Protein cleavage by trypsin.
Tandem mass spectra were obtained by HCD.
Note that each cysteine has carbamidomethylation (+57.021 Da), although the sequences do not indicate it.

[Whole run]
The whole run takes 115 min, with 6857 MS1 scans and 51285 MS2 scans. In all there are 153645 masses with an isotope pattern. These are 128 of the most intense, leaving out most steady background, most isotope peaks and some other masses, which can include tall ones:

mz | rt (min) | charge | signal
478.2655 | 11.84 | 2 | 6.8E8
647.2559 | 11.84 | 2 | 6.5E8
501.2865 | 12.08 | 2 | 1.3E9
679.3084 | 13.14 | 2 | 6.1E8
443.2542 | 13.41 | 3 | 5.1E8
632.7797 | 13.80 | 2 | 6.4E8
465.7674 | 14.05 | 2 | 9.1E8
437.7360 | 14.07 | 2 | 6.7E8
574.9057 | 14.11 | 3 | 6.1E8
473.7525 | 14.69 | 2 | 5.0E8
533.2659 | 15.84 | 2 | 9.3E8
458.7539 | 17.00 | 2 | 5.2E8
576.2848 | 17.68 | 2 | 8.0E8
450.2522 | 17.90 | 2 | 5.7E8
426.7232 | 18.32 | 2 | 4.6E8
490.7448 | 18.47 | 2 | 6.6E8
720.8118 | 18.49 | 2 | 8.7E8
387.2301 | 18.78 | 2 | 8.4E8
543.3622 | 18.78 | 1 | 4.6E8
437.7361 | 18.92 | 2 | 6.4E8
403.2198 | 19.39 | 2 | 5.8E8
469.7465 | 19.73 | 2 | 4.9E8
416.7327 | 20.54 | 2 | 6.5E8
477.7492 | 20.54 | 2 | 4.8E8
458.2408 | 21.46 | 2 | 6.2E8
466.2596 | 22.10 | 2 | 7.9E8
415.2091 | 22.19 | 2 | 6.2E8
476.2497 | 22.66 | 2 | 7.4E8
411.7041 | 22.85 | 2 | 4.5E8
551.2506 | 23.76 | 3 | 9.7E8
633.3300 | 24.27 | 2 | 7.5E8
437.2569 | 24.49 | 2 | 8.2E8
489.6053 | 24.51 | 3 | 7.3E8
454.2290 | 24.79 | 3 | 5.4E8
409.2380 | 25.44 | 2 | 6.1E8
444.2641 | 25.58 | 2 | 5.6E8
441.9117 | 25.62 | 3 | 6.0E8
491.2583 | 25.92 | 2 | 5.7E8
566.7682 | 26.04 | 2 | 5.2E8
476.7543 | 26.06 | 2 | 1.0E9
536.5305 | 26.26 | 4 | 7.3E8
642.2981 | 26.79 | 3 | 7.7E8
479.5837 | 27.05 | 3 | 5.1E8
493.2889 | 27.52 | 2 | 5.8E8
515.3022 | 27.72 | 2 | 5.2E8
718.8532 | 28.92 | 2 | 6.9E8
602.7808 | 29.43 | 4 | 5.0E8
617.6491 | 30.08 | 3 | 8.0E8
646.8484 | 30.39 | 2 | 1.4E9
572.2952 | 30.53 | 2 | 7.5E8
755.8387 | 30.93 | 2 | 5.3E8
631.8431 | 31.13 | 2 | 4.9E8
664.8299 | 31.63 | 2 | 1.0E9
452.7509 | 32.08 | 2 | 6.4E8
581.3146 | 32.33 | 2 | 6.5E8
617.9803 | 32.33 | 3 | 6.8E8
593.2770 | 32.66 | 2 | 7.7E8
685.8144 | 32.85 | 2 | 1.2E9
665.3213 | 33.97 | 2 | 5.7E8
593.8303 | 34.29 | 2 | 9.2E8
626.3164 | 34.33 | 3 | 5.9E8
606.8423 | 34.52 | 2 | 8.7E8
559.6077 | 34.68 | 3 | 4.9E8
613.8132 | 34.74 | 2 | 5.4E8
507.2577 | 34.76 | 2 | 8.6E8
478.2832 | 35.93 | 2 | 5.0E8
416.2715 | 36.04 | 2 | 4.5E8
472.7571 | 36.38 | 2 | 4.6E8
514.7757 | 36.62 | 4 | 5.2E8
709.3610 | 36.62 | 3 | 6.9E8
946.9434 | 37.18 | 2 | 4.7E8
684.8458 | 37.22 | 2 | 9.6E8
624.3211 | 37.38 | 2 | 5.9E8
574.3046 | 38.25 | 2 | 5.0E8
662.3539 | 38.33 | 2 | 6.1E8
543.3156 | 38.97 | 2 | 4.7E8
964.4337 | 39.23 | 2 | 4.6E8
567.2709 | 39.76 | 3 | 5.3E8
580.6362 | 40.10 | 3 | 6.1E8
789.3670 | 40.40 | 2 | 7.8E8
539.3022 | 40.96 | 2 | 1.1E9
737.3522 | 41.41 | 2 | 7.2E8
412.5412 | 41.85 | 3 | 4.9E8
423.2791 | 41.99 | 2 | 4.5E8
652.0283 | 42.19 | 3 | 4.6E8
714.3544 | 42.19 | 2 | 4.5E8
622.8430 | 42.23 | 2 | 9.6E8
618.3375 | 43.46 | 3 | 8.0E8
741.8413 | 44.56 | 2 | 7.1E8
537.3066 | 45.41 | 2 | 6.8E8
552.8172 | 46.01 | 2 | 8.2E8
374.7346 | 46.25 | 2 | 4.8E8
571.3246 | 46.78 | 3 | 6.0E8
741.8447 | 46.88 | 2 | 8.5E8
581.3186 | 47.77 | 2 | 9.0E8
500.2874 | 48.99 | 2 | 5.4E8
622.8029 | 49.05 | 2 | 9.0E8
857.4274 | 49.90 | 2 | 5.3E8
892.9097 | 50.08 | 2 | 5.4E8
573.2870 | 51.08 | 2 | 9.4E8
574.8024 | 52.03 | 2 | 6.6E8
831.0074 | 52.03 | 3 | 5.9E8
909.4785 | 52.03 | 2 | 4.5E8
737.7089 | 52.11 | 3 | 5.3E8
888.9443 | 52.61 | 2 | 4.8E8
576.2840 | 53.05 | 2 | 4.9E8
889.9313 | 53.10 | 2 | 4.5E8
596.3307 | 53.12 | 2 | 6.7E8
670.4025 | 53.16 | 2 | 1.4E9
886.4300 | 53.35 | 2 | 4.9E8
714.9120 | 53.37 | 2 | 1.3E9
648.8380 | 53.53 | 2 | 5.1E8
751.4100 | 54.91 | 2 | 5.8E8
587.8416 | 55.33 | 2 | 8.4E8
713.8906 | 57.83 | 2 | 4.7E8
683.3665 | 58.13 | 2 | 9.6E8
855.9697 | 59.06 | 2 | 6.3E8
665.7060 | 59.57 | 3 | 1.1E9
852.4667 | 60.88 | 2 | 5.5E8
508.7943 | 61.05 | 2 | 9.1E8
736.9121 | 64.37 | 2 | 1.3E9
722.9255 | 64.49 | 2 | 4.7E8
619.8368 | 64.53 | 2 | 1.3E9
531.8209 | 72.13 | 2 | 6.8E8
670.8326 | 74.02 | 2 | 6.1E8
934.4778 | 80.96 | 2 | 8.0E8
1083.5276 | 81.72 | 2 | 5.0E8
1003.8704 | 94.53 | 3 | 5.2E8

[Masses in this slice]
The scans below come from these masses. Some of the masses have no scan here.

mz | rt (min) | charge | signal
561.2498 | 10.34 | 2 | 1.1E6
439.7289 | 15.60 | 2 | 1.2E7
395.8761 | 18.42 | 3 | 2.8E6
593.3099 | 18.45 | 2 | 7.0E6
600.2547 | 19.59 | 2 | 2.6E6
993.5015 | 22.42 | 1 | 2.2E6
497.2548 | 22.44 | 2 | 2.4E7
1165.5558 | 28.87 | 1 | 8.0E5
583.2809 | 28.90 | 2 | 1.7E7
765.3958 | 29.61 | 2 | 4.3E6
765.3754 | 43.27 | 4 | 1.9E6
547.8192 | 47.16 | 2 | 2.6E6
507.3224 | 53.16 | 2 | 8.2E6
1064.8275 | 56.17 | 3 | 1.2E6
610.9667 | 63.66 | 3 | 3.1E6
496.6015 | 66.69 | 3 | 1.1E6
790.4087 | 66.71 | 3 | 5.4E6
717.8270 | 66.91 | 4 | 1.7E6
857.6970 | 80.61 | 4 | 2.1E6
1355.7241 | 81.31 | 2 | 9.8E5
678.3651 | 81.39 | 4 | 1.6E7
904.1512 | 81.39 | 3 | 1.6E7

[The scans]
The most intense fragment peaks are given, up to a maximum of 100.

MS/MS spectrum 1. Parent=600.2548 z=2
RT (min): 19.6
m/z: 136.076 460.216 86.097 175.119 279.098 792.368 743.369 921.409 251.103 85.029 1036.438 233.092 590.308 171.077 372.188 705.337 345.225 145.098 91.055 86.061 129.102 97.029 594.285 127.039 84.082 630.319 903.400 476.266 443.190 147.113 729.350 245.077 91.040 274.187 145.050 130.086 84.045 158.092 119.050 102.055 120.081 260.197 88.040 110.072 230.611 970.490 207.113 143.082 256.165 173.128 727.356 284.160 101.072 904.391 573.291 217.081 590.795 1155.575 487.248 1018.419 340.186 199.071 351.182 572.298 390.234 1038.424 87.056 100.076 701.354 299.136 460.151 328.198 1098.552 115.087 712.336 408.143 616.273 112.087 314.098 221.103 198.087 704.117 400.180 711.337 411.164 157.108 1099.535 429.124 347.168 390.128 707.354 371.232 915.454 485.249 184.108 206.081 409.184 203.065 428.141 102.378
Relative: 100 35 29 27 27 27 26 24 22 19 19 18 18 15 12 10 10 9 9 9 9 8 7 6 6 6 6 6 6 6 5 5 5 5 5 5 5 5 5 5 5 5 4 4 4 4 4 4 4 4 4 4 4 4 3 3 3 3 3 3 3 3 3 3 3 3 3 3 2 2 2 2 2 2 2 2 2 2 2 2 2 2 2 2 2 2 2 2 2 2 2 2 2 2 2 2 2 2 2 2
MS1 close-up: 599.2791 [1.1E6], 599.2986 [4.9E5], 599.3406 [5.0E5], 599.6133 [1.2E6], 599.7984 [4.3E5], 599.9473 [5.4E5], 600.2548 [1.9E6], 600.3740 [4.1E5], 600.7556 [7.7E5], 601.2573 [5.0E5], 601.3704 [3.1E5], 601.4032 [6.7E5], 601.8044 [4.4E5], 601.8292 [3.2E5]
Proposed peptide: YDESDNMAVR
Estimated probability: 99%
Peaks accounted for:
84.045 E-H2O immonium
87.056 N immonium
88.040 D immonium
102.055 E immonium
112.087 R-NH3 immonium
136.076 Y immonium
157.108 y1-H2O
158.092 y1-NH3
175.119 y1
199.071 internal ES-H2O
203.065 internal SD
217.081 internal ES
245.077 internal DE
251.103 a2
274.187 y2
279.098 b2
328.198 y3-NH3
345.225 y3
390.128 b3-H2O
408.143 b3
476.266 y4
590.308 y5
705.337 y6
792.368 y7
903.400 y8-H2O
904.391 y8-NH3
921.409 y8
1018.419 y9-H2O
1036.438 y9

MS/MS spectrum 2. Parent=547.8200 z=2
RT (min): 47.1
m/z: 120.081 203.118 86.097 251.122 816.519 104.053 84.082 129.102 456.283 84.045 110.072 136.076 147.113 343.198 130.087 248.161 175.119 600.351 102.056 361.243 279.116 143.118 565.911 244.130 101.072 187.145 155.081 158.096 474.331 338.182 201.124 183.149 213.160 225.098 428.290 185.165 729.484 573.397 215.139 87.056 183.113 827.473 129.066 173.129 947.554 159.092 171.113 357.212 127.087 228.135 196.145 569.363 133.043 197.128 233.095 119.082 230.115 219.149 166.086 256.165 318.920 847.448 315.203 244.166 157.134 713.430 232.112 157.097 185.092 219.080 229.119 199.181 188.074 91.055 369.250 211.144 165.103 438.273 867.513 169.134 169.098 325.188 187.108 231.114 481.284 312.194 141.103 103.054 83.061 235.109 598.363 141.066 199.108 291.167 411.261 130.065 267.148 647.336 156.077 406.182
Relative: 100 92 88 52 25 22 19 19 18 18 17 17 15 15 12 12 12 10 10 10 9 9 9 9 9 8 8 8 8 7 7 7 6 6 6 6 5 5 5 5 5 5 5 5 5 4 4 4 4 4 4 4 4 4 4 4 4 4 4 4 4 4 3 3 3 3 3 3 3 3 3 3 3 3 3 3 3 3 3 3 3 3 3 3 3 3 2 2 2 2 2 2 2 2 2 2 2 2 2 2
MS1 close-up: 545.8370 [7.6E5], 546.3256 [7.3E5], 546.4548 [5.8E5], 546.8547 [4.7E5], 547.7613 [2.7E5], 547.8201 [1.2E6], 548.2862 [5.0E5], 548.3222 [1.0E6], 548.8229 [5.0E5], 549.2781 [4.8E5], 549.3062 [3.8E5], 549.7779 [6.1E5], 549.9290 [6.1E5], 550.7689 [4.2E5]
Proposed peptide: FMSGVVLITK
Estimated probability: 98%
Peaks accounted for:
84.082 K-NH3 immonium
86.097 L/I immonium
104.053 M immonium
120.081 F immonium
129.102 y1-H2O
130.087 y1-NH3
147.113 y1
157.097 internal GV
185.165 internal VL-CO
187.145 internal IT-CO
197.128 internal IT-H2O
213.160 internal VL
215.139 internal IT
219.080 internal MS
244.130 internal SGV
248.161 y2
251.122 a2
256.165 internal GVV
279.116 b2
343.198 internal SGVV
361.243 y3
369.250 internal GVVL
474.331 y4
573.397 y5
729.484 y7
816.519 y8
947.554 y9

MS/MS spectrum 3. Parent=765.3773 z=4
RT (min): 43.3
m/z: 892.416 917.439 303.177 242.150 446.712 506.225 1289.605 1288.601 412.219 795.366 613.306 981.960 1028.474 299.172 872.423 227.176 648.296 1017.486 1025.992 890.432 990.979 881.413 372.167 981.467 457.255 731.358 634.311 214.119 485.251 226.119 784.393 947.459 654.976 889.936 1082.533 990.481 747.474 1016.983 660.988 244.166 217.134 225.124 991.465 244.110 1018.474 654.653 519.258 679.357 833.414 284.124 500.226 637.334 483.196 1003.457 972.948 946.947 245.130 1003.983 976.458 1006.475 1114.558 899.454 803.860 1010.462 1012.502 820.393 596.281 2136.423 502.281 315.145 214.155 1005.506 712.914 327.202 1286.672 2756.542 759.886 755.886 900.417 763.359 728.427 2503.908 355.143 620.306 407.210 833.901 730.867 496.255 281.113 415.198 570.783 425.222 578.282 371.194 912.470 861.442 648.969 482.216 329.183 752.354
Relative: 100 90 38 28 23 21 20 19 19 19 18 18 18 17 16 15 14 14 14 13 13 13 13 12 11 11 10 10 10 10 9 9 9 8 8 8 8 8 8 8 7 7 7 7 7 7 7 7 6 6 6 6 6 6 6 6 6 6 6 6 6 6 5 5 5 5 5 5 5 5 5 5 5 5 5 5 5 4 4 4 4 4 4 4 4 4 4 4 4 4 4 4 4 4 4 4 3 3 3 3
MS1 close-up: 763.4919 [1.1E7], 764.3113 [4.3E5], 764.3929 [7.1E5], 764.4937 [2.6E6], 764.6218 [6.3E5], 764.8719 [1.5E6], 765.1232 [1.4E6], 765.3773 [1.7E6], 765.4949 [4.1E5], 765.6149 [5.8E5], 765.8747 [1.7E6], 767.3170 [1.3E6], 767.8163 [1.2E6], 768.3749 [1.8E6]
Proposed peptide: VNLQHSSDTRPPQGFNNSALPFETDQR via the M+3 peak
Estimated probability: 99%
Peaks accounted for:
214.119 b2
303.177 y2
327.202 b3
446.712 y7++
519.258 y4
648.296 y5
679.357 b6
730.867 b13++
795.366 y6
881.413 b8
889.936 b16++
890.432 b16++ isotope
892.416 y7
946.947 b17++
981.467 b18-H2O++
981.960 b18-NH3++
990.481 b18++
990.979 b18++ isotope
1005.506 y8
1016.983 b19-H2O++
1017.486 b19-NH3++
1025.992 b19++
1082.533 b20++

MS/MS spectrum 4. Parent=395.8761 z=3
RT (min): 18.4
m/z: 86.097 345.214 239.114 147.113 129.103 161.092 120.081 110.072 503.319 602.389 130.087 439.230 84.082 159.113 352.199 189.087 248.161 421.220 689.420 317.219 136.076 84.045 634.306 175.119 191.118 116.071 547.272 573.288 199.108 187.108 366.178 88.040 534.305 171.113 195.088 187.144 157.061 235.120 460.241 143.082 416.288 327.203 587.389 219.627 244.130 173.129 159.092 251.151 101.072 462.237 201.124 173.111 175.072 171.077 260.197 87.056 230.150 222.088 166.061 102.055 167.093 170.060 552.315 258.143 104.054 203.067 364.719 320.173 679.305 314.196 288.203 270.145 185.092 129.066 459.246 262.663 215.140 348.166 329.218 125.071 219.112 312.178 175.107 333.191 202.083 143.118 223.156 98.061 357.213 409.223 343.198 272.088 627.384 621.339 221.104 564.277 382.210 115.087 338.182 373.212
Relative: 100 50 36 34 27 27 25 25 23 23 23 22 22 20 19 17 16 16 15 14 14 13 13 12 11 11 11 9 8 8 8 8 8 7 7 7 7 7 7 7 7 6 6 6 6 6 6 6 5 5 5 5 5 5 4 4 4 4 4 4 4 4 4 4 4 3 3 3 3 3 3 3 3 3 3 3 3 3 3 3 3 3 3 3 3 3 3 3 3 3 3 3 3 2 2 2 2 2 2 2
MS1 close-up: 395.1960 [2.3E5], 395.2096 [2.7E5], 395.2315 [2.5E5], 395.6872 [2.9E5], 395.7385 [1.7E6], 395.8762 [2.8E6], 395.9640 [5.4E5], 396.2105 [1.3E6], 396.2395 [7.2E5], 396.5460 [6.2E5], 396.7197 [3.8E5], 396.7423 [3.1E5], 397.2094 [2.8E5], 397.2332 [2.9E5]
Proposed peptide: THLSLSSDPTK
Estimated probability: 99%
Peaks accounted for:
84.082 K-NH3 immonium
86.097 L/I immonium
88.040 D immonium
110.072 H immonium
116.071 y2-NH3++
129.103 y1-H2O
130.087 y1-NH3
147.113 y1
157.061 internal SS-H2O
171.113 internal PT-CO
173.111 y3++
173.129 internal LS-CO
175.072 internal SS
199.108 internal PT
201.124 internal LS
203.067 internal SD
221.104 b2-H2O
223.156 internal HL-CO
230.150 y2-H2O
239.114 b2
248.161 y2
251.151 internal HL
320.173 b6++
327.203 y3-H2O
338.182 internal HLS
345.214 y3
352.199 b3
421.220 b4-H2O
439.230 b4
460.241 y4
534.305 b5-H2O
547.272 y5
552.315 b5
621.339 b6-H2O
634.306 y6

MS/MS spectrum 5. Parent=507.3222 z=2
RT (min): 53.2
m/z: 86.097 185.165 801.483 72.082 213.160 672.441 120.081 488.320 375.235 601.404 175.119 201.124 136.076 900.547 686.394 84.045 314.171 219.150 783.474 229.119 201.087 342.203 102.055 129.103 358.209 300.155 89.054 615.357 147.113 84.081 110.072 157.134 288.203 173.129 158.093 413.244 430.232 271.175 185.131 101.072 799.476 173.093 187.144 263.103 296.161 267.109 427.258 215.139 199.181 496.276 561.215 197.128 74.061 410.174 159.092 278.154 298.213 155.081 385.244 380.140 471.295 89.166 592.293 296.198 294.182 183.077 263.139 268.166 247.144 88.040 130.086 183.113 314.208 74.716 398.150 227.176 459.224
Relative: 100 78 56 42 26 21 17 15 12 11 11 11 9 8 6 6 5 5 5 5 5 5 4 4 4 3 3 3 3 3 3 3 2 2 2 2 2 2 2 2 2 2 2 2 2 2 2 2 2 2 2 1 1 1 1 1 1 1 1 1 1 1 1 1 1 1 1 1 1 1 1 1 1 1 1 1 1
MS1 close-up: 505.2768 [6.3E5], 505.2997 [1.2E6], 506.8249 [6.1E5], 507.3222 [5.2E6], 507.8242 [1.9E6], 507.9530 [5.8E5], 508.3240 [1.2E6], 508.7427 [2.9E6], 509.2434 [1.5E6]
Proposed peptide: LVEALLSIR
Estimated probability: 99%
Peaks accounted for:
72.082 V immonium
84.045 E-H2O immonium
86.097 L/I immonium
102.055 E immonium
158.093 y1-NH3
173.093 internal EA-CO
173.129 internal LS-CO
175.119 y1
183.077 internal EA-H2O
183.113 internal LS-H2O
185.165 a2
199.181 internal LL-CO
201.087 internal EA
201.124 internal LS
213.160 b2
227.176 internal LL
229.119 internal VE
271.175 y2-NH3
288.203 y2
296.161 internal EAL-H2O
298.213 internal ALL
300.155 internal VEA
314.171 internal EAL
314.208 a3
342.203 b3
358.209 y3-NH3
375.235 y3
385.244 a4
413.244 b4
427.258 internal EALL
471.295 y4-NH3
488.320 y4
601.404 y5
672.441 y6
783.474 y7-H2O
801.483 y7
900.547 y8

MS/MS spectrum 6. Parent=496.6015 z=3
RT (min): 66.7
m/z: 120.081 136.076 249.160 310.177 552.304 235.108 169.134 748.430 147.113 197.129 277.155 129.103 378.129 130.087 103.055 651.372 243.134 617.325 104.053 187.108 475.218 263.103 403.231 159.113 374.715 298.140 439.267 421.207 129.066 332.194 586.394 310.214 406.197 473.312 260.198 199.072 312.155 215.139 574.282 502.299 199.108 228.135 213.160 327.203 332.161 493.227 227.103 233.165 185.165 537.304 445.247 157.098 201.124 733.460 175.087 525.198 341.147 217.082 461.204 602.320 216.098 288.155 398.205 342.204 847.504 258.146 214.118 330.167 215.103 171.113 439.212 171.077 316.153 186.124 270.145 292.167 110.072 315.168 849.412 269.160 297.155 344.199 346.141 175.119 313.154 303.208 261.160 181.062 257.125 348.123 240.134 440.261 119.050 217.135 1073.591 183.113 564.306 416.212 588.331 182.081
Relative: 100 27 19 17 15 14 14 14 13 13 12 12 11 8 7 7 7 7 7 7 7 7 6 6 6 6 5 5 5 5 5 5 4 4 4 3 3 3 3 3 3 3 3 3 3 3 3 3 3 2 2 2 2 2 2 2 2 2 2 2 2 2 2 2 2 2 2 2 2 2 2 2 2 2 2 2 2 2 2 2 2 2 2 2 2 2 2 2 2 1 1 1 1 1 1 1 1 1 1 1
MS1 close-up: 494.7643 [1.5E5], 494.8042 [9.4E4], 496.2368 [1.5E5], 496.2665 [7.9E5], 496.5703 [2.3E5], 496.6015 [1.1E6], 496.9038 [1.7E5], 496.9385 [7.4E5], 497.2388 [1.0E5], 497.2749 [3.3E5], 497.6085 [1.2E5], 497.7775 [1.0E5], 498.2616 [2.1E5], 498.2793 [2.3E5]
Proposed peptide: none found

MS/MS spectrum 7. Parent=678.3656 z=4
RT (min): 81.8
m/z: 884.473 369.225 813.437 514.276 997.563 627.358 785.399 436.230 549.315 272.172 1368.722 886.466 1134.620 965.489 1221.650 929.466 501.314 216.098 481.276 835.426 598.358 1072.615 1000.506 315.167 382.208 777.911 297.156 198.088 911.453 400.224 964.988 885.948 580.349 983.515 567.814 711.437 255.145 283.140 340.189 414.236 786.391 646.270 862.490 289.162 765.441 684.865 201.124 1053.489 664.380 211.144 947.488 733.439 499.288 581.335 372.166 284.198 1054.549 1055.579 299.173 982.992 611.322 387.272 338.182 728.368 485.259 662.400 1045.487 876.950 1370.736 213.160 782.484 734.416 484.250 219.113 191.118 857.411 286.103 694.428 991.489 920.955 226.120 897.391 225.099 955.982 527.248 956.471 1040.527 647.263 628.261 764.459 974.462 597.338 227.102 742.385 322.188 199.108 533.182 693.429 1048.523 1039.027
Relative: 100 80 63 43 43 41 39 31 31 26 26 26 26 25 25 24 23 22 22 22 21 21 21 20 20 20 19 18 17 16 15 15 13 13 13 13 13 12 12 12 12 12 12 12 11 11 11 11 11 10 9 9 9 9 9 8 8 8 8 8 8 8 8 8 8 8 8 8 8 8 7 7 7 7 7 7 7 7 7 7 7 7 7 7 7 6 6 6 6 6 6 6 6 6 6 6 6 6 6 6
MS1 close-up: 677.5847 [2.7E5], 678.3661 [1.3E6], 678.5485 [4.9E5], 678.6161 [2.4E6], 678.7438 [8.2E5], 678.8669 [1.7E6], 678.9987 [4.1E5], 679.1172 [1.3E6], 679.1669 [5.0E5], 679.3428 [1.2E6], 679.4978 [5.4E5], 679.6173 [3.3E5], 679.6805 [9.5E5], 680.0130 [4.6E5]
Proposed peptide: AINTVVLAASTDSVFSHLAWINQPR
Estimated probability: 99%
Peaks accounted for:
198.088 internal NT-H2O
201.124 internal TV
213.160 internal VL
216.098 internal NT
225.099 internal SH
226.120 internal QP
255.145 y2-NH3
272.172 y2
284.198 internal VLA
297.156 internal NTV-H2O
299.173 b3
315.167 internal NTV
322.188 internal HLA
338.182 internal SHL
372.166 internal FSH
382.208 b4-H2O
400.224 b4
414.236 internal NTVV
481.276 b5-H2O
499.288 b5
514.276 y4
567.814 y9++
580.349 b6-H2O
581.335 b6-NH3
598.358 b6
611.322 y10++
627.358 y5
684.865 y11++
693.429 b7-H2O
711.437 b7
764.459 b8-H2O
777.911 y13++
782.484 b8
813.437 y6
835.426 y14++
876.950 y15-H2O++
884.473 y7
885.948 y15++
920.955 y16-NH3++
929.466 y16++
955.982 y17-H2O++
956.471 y17-NH3++
964.988 y17++
965.489 y17++ isotope
991.489 y18-H2O++
997.563 y8
1000.506 y18++
1048.523 y19-NH3++
1134.620 y9
1221.650 y10
1368.722 y11
Likely interfering peptide: YEQDITFVGVVGMLDPPR (3+, m/z 679.35): y3 369.225, y4 484.250, y5 597.338, y7 785.399, b9 1053.489

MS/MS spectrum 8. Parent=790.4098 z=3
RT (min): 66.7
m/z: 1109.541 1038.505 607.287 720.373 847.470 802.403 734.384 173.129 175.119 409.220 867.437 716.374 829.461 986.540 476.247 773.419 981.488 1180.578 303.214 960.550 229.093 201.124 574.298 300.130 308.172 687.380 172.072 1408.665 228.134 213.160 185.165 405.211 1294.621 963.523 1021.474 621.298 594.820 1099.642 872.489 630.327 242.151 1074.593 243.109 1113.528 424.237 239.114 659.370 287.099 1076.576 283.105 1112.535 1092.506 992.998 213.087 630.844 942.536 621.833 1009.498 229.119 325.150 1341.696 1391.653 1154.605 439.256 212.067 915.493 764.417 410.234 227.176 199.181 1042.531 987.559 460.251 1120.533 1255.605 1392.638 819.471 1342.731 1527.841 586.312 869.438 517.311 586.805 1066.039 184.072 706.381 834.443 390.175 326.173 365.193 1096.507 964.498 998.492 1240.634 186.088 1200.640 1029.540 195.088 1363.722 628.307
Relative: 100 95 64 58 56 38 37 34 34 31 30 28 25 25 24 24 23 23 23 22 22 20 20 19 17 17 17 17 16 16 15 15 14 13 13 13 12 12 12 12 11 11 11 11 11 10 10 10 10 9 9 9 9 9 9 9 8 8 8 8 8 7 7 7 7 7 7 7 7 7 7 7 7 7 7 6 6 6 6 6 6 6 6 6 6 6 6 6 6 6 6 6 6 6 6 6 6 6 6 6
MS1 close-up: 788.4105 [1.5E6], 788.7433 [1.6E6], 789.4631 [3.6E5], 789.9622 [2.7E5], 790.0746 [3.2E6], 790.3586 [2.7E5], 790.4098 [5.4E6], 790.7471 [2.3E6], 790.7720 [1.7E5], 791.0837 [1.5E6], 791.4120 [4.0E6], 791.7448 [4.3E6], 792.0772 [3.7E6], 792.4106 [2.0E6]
Proposed peptide: LGHTPDILINNAAGNFIMATER via the M+1 peak
Estimated probability: 99%
Peaks accounted for:
172.072 internal GN
175.119 y1
186.088 internal NA
195.088 internal GH
199.181 internal IL-CO
201.124 internal DI-CO
213.087 internal PD
227.176 internal IL
228.134 internal IN
229.093 internal NN
229.119 internal DI
239.114 internal HT
243.109 internal AGN
300.130 internal NNA
308.172 b3
326.173 internal PDI
390.175 internal AGNF
405.211 y3
409.220 b4
424.237 b8++
439.256 internal PDIL
476.247 y4
586.312 b11-NH3++
594.820 b11++
607.287 y5
621.298 b6
621.833 b12-NH3++
716.374 b7-H2O
720.373 y6
734.384 b7
819.471 a8
829.461 b8-H2O
847.470 b8
867.437 y7
942.536 b9-H2O
960.550 b9
981.488 y8
1021.474 y9-NH3
1038.505 y9
1074.593 b10
1092.506 y10-NH3
1109.541 y10
1180.578 y11
1294.621 y12
1408.665 y13

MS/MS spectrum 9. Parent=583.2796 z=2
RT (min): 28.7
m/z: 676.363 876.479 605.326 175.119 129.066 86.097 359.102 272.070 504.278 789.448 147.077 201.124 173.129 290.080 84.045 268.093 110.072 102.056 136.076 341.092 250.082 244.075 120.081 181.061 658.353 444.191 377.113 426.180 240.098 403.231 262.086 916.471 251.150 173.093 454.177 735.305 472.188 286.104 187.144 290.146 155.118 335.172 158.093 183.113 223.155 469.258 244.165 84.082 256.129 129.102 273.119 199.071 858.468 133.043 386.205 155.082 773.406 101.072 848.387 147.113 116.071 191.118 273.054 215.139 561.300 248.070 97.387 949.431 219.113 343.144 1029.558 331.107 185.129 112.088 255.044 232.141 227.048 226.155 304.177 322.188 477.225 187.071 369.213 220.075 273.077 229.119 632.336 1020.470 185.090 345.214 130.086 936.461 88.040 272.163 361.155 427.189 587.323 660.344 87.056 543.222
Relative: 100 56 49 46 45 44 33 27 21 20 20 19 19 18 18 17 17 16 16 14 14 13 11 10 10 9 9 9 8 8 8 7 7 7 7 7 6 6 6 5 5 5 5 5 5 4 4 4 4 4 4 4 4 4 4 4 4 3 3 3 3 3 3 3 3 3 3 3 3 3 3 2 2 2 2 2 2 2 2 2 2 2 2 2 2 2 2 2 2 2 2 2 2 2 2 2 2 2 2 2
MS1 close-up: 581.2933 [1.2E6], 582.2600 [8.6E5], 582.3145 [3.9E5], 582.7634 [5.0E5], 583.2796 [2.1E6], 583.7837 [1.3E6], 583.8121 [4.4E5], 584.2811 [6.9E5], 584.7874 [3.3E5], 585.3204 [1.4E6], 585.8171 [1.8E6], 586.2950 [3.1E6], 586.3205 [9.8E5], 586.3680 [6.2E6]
Proposed peptide: ECSIATTLDR
Estimated probability: 99%
Peaks accounted for:
84.045 E-H2O immonium
86.097 L/I immonium
88.040 D immonium
102.056 a1
112.088 R-NH3 immonium
133.043 C(cam) immonium
155.082 internal AT-H2O
158.093 y1-NH3
173.093 internal AT
173.129 internal SI-CO
175.119 y1
183.113 internal SI-H2O
185.129 internal IA
187.144 internal TL-CO
201.124 internal SI
215.139 internal TL
220.075 internal CS-CO
229.119 internal LD
248.070 internal CS
262.086 a2
272.070 b2-H2O
272.163 internal SIA
273.119 y2-NH3
290.080 b2
290.146 y2
343.144 internal CSI-H2O
359.102 b3-H2O
361.155 internal CSI
377.113 b3
386.205 y3-NH3
403.231 y3
472.188 b4-H2O
504.278 y4
543.222 b5-H2O
605.326 y5
658.353 y6-H2O
676.363 y6
789.448 y7
858.468 y8-H2O
876.479 y8

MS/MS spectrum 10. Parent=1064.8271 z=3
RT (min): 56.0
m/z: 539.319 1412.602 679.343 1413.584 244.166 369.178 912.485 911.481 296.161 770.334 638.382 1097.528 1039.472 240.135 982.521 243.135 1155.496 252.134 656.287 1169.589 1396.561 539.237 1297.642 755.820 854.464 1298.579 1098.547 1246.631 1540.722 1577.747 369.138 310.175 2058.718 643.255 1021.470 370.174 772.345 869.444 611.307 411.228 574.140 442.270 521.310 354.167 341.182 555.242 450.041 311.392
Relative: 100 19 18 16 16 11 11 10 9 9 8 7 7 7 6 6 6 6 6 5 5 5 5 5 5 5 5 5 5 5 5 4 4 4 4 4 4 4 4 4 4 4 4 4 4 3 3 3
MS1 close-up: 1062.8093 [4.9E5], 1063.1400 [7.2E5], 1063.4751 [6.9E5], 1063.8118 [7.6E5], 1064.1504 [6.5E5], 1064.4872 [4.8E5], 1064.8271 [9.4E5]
Proposed peptide: TPNDLDNPTADEEPAAELEADAGSEVPPTPK via the M+2 peak
Estimated probability: 90%
Peaks accounted for:
240.135 internal PAA
243.135 internal EL
244.166 y2
296.161 internal PPT
369.178 internal EPAA
442.270 y4
521.310 y5-H2O
539.319 y5
555.242 internal PNDLD
611.307 internal PAAELE
638.382 y6
643.255 internal PTADEE
656.287 b6
770.334 b7
854.464 y8
911.481 y9
912.485 y9 isotope
982.521 y10
1021.470 b10-H2O
1039.472 b10
1097.528 y11
1297.642 y13
1412.602 b13

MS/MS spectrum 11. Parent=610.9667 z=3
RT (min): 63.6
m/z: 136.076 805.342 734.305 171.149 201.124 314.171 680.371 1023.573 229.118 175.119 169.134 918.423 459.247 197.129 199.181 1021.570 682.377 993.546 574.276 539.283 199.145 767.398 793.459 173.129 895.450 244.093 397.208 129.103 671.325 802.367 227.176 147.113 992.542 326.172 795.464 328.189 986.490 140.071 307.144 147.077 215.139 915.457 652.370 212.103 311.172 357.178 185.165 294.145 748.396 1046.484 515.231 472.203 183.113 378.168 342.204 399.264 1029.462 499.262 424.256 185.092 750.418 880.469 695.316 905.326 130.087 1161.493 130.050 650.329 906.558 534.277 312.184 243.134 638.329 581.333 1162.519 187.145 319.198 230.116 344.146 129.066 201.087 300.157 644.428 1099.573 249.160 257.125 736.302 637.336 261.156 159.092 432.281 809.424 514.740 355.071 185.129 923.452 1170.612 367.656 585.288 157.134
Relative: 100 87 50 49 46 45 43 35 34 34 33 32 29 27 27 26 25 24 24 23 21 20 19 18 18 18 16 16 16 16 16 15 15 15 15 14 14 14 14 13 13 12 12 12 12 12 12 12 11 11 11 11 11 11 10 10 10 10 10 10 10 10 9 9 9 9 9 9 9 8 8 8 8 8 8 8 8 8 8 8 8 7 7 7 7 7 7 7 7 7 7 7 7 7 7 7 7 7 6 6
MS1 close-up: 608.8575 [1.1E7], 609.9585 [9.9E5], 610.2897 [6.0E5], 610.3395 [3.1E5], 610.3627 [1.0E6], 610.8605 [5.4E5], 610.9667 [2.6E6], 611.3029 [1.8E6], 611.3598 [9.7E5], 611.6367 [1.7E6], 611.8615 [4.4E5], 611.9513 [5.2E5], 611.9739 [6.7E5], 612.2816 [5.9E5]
Proposed peptide: QTVIDLDQLACDFHR
Estimated probability: 99%
Peaks accounted for:
175.119 y1
212.103 b2-H2O
230.116 b2
311.172 b3-H2O
328.189 internal VID
342.204 internal IDL
344.146 internal DLD
357.178 internal LDQ
367.656 y5++
424.256 b4-H2O
459.247 y3
472.203 internal DLDQ
514.740 y8-H2O++
515.231 y8-NH3++
539.283 b5-H2O
574.276 y4
652.370 b6-H2O
695.316 y11++
734.305 y5
767.398 b7-H2O
805.342 y6
895.450 b8-H2O
918.423 y7
1029.462 y8-NH3
1046.484 y8
Likely interfering peptide: VVDLISYIATK (2+, m/z 611.36): y1 147.113, b2 199.145, b3 314.171, y3 319.198, y4 432.281, y6 682.377, y7 795.464, y9 1023.573

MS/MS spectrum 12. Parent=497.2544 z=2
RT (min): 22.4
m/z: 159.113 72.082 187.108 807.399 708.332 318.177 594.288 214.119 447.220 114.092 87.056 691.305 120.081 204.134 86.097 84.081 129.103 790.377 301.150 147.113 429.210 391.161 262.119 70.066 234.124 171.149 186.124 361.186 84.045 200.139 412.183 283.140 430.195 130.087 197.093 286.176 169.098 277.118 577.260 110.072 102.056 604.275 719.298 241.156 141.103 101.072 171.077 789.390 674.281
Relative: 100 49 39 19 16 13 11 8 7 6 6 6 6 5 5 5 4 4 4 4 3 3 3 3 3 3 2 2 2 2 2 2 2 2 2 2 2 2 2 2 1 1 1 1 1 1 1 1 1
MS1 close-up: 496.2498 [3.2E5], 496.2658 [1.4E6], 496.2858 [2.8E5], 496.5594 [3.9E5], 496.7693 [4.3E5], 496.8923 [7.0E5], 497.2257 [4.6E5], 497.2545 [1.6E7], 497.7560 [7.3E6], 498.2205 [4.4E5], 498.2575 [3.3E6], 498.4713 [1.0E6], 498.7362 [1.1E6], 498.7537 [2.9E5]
Proposed peptide: SVVNFENGK
Estimated probability: 99%
Peaks accounted for:
72.082 V immonium
84.045 E-H2O immonium
84.081 K-NH3 immonium
87.056 N immonium
102.056 E immonium
120.081 F immonium
129.103 y1-H2O
130.087 y1-NH3
147.113 y1
159.113 a2
169.098 b2-H2O
186.124 y2-H2O
187.108 b2
204.134 y2
214.119 internal VN
234.124 internal NF-CO
262.119 internal NF
277.118 internal FE
286.176 b3
301.150 y3-NH3
318.177 y3
361.186 internal VNF
391.161 internal NFE
429.210 y4-H2O
430.195 y4-NH3
447.220 y4
577.260 y5-NH3
594.288 y5
691.305 y6-NH3
708.332 y6
789.390 y7-H2O
790.377 b7
807.399 y7

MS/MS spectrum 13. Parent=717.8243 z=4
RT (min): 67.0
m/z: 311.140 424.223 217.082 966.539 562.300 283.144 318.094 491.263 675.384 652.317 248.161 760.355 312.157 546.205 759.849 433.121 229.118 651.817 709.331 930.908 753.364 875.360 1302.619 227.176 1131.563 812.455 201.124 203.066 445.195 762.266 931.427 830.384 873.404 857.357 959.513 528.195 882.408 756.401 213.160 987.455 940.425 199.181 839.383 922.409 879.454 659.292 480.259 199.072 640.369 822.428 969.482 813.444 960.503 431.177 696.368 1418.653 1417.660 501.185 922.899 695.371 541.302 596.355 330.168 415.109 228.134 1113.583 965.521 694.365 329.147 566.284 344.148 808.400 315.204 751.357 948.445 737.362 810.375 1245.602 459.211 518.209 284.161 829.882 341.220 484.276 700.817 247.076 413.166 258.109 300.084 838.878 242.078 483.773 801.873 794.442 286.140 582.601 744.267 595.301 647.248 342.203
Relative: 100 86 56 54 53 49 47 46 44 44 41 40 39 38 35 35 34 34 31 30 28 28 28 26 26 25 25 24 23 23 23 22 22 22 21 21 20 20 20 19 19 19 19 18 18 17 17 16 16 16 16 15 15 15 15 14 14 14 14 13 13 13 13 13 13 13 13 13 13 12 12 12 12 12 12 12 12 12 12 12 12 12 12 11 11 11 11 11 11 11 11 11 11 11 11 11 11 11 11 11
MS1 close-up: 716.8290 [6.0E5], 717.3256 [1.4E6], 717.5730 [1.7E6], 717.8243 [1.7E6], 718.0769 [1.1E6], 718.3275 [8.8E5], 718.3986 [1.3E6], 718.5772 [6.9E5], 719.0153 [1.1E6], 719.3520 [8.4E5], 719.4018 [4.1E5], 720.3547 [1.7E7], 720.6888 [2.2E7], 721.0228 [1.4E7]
Proposed peptide: DTLDSDDLLDSGTTDGNGDFHLAGWTK via the M+2 peak
Estimated probability: 99%
Peaks accounted for:
199.072 b2-H2O
217.082 b2
248.161 y2
300.084 internal DSD-H2O
312.157 b3-H2O
318.094 internal DSD
330.168 b3
342.203 internal DLL
344.148 internal DDL
431.177 internal LDSD
433.121 internal DSDD
445.195 b4
480.259 y8++
491.263 y4
562.300 y5
566.284 y10++
647.248 b6
651.817 y12++
652.317 y12++ isotope
675.384 y6
700.817 y13-NH3++
709.331 y13++
744.267 b7-H2O
759.849 y14++
760.355 y14++ isotope
762.266 b7
794.442 y7-H2O
801.873 y15-NH3++
810.375 y15++
812.455 y7
829.882 y16-H2O++
830.384 y16-NH3++
838.878 y16++
839.383 y16++ isotope
857.357 b8-H2O
873.404 y17-H2O++
875.360 b8
882.408 y17++
930.908 y18-H2O++
959.513 y8
987.455 y19-H2O++
1131.563 y10
1245.602 y11
1302.619 y12
1417.660 y13
1418.653 y13 isotope

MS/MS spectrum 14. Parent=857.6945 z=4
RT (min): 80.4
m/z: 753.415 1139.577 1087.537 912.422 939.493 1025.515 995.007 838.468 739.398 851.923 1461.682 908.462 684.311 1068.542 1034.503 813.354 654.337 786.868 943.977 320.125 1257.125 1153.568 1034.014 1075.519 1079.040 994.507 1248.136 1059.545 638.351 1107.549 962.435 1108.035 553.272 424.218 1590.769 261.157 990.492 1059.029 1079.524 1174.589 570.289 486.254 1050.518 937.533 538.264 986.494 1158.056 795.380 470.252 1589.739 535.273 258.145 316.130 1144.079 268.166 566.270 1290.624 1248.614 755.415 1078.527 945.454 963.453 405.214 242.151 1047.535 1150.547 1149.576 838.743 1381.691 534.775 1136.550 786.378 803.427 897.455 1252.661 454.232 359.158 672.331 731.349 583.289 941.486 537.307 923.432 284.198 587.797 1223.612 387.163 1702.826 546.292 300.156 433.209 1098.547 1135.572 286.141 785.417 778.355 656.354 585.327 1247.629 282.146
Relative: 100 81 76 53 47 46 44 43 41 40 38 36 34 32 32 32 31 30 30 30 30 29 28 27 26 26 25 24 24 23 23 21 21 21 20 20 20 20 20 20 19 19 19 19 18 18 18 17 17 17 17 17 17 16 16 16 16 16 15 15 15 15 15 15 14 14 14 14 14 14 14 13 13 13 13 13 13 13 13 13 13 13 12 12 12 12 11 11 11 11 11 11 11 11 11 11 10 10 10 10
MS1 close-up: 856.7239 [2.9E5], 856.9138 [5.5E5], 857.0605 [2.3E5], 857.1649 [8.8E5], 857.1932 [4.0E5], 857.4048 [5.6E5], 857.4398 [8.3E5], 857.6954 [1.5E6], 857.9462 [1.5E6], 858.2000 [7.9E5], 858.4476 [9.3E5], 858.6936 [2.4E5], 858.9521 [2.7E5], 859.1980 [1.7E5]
Proposed peptide: KLDEPAVWEALGETALLQGNHQIVEMSYQR via the M+2 peak
Estimated probability: 90%
Peaks accounted for:
242.151 internal LQ
268.166 internal PAV
282.146 internal LGE-H2O
300.156 internal LGE
316.130 internal WE
359.158 internal GETA
387.163 internal WEA
470.252 b8++
486.254 b4
534.775 b9++
535.273 b9++ isotope
553.272 y4
570.289 b10++
583.289 internal PAVWE
654.337 b6
684.311 y5
731.349 y12++
753.415 b7
786.378 y13-H2O++
786.868 y13-NH3++
795.380 y13++
813.354 y6
851.923 y14++
908.462 y15++
912.422 y7
939.493 b8
943.977 y16++
994.507 y17++
995.007 y17++ isotope
1025.515 y8
1050.518 b9-H2O
1059.029 y18++
1059.545 b20-H2O++
1068.542 b9
1078.527 y19-H2O++
1079.040 y19-NH3++
1087.537 y19++
1135.572 y9-H2O
1136.550 y9-NH3
1139.577 b10
1144.079 y20++
1153.568 y9
1252.661 b11
1290.624 y10
1461.682 y12
1589.739 y13
1702.826 y14

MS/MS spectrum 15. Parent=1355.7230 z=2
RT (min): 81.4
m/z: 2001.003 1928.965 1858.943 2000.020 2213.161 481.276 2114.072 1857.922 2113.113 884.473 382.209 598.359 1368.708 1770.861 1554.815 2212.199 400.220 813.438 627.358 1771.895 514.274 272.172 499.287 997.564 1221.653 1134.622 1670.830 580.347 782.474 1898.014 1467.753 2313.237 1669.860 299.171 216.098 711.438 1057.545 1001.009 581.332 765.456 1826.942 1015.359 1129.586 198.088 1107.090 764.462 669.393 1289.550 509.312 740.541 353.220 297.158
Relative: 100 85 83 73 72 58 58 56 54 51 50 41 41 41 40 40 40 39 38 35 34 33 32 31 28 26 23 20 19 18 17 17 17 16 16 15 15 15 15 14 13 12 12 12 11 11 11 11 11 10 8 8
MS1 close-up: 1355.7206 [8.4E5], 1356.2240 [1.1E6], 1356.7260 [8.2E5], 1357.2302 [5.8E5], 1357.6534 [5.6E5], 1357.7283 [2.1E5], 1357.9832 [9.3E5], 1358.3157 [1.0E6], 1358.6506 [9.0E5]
The same neutral mass as scan 7, at another charge and at about the same time. Shared peaks include that scan's y4, y5, y6, y7, y8, y9, y10 and y11.
Proposed peptide: AINTVVLAASTDSVFSHLAWINQPR
Estimated probability: 99%
Peaks accounted for:
198.088 internal NT-H2O
216.098 internal NT
272.172 y2
299.171 b3
382.209 b4-H2O
400.220 b4
481.276 b5-H2O
499.287 b5
514.274 y4
580.347 b6-H2O
581.332 b6-NH3
598.359 b6
627.358 y5
711.438 b7
764.462 b8-H2O
765.456 b8-NH3
782.474 b8
813.438 y6
884.473 y7
997.564 y8
1134.622 y9
1221.653 y10
1368.708 y11
1554.815 y13
1669.860 y14
1826.942 b18
1857.922 y16
1898.014 b19
1928.965 y17
2000.020 y18
2113.113 y19

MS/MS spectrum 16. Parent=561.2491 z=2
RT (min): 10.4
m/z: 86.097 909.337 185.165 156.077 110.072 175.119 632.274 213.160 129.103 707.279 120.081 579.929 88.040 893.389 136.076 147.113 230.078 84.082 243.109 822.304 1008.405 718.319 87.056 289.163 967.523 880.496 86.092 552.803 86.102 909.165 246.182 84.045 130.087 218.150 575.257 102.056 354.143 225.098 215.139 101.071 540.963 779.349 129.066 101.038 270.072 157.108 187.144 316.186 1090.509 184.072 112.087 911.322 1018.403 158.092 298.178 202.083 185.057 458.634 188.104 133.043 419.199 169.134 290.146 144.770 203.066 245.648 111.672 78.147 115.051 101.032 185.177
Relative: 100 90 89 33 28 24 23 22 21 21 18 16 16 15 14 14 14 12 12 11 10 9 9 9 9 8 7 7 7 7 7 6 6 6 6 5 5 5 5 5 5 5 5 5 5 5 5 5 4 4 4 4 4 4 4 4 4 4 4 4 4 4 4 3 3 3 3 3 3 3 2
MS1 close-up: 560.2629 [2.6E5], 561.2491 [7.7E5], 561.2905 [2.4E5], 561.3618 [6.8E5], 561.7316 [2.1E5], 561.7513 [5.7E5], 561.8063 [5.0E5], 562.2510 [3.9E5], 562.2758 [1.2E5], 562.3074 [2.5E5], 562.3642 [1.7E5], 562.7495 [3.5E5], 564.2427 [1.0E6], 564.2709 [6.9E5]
Proposed peptide: LVSDCEQDR
Estimated probability: 99%
Peaks accounted for:
84.045 E-H2O immonium
86.097 L/I immonium
88.040 D immonium
101.071 Q immonium
102.056 E immonium
112.087 R-NH3 immonium
133.043 C(cam) immonium
157.108 y1-H2O
158.092 y1-NH3
175.119 y1
185.057 internal SD-H2O
185.165 a2
203.066 internal SD
213.160 b2
290.146 y2
354.143 y5++
575.257 b5
707.279 y5
822.304 y6
909.337 y7
1008.405 y8

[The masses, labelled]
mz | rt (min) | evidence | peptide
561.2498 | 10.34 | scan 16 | LVSDCEQDR
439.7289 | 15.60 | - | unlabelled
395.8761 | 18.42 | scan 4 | THLSLSSDPTK
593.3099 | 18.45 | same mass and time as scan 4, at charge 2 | THLSLSSDPTK
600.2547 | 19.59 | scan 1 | YDESDNMAVR
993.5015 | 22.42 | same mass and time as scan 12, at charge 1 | SVVNFENGK
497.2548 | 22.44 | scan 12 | SVVNFENGK
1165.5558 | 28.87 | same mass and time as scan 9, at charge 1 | ECSIATTLDR
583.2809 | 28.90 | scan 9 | ECSIATTLDR
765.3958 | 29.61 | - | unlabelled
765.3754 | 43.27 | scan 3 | VNLQHSSDTRPPQGFNNSALPFETDQR via the M+3 peak
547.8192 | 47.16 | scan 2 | FMSGVVLITK
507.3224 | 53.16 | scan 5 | LVEALLSIR
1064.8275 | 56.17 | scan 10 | TPNDLDNPTADEEPAAELEADAGSEVPPTPK via the M+2 peak
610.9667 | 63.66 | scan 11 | QTVIDLDQLACDFHR
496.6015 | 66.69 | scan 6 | unlabelled
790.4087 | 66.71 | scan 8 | LGHTPDILINNAAGNFIMATER via the M+1 peak
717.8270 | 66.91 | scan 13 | DTLDSDDLLDSGTTDGNGDFHLAGWTK via the M+2 peak
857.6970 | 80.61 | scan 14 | KLDEPAVWEALGETALLQGNHQIVEMSYQR via the M+2 peak
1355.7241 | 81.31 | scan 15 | AINTVVLAASTDSVFSHLAWINQPR
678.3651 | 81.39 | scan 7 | AINTVVLAASTDSVFSHLAWINQPR
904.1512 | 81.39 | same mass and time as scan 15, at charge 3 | AINTVVLAASTDSVFSHLAWINQPR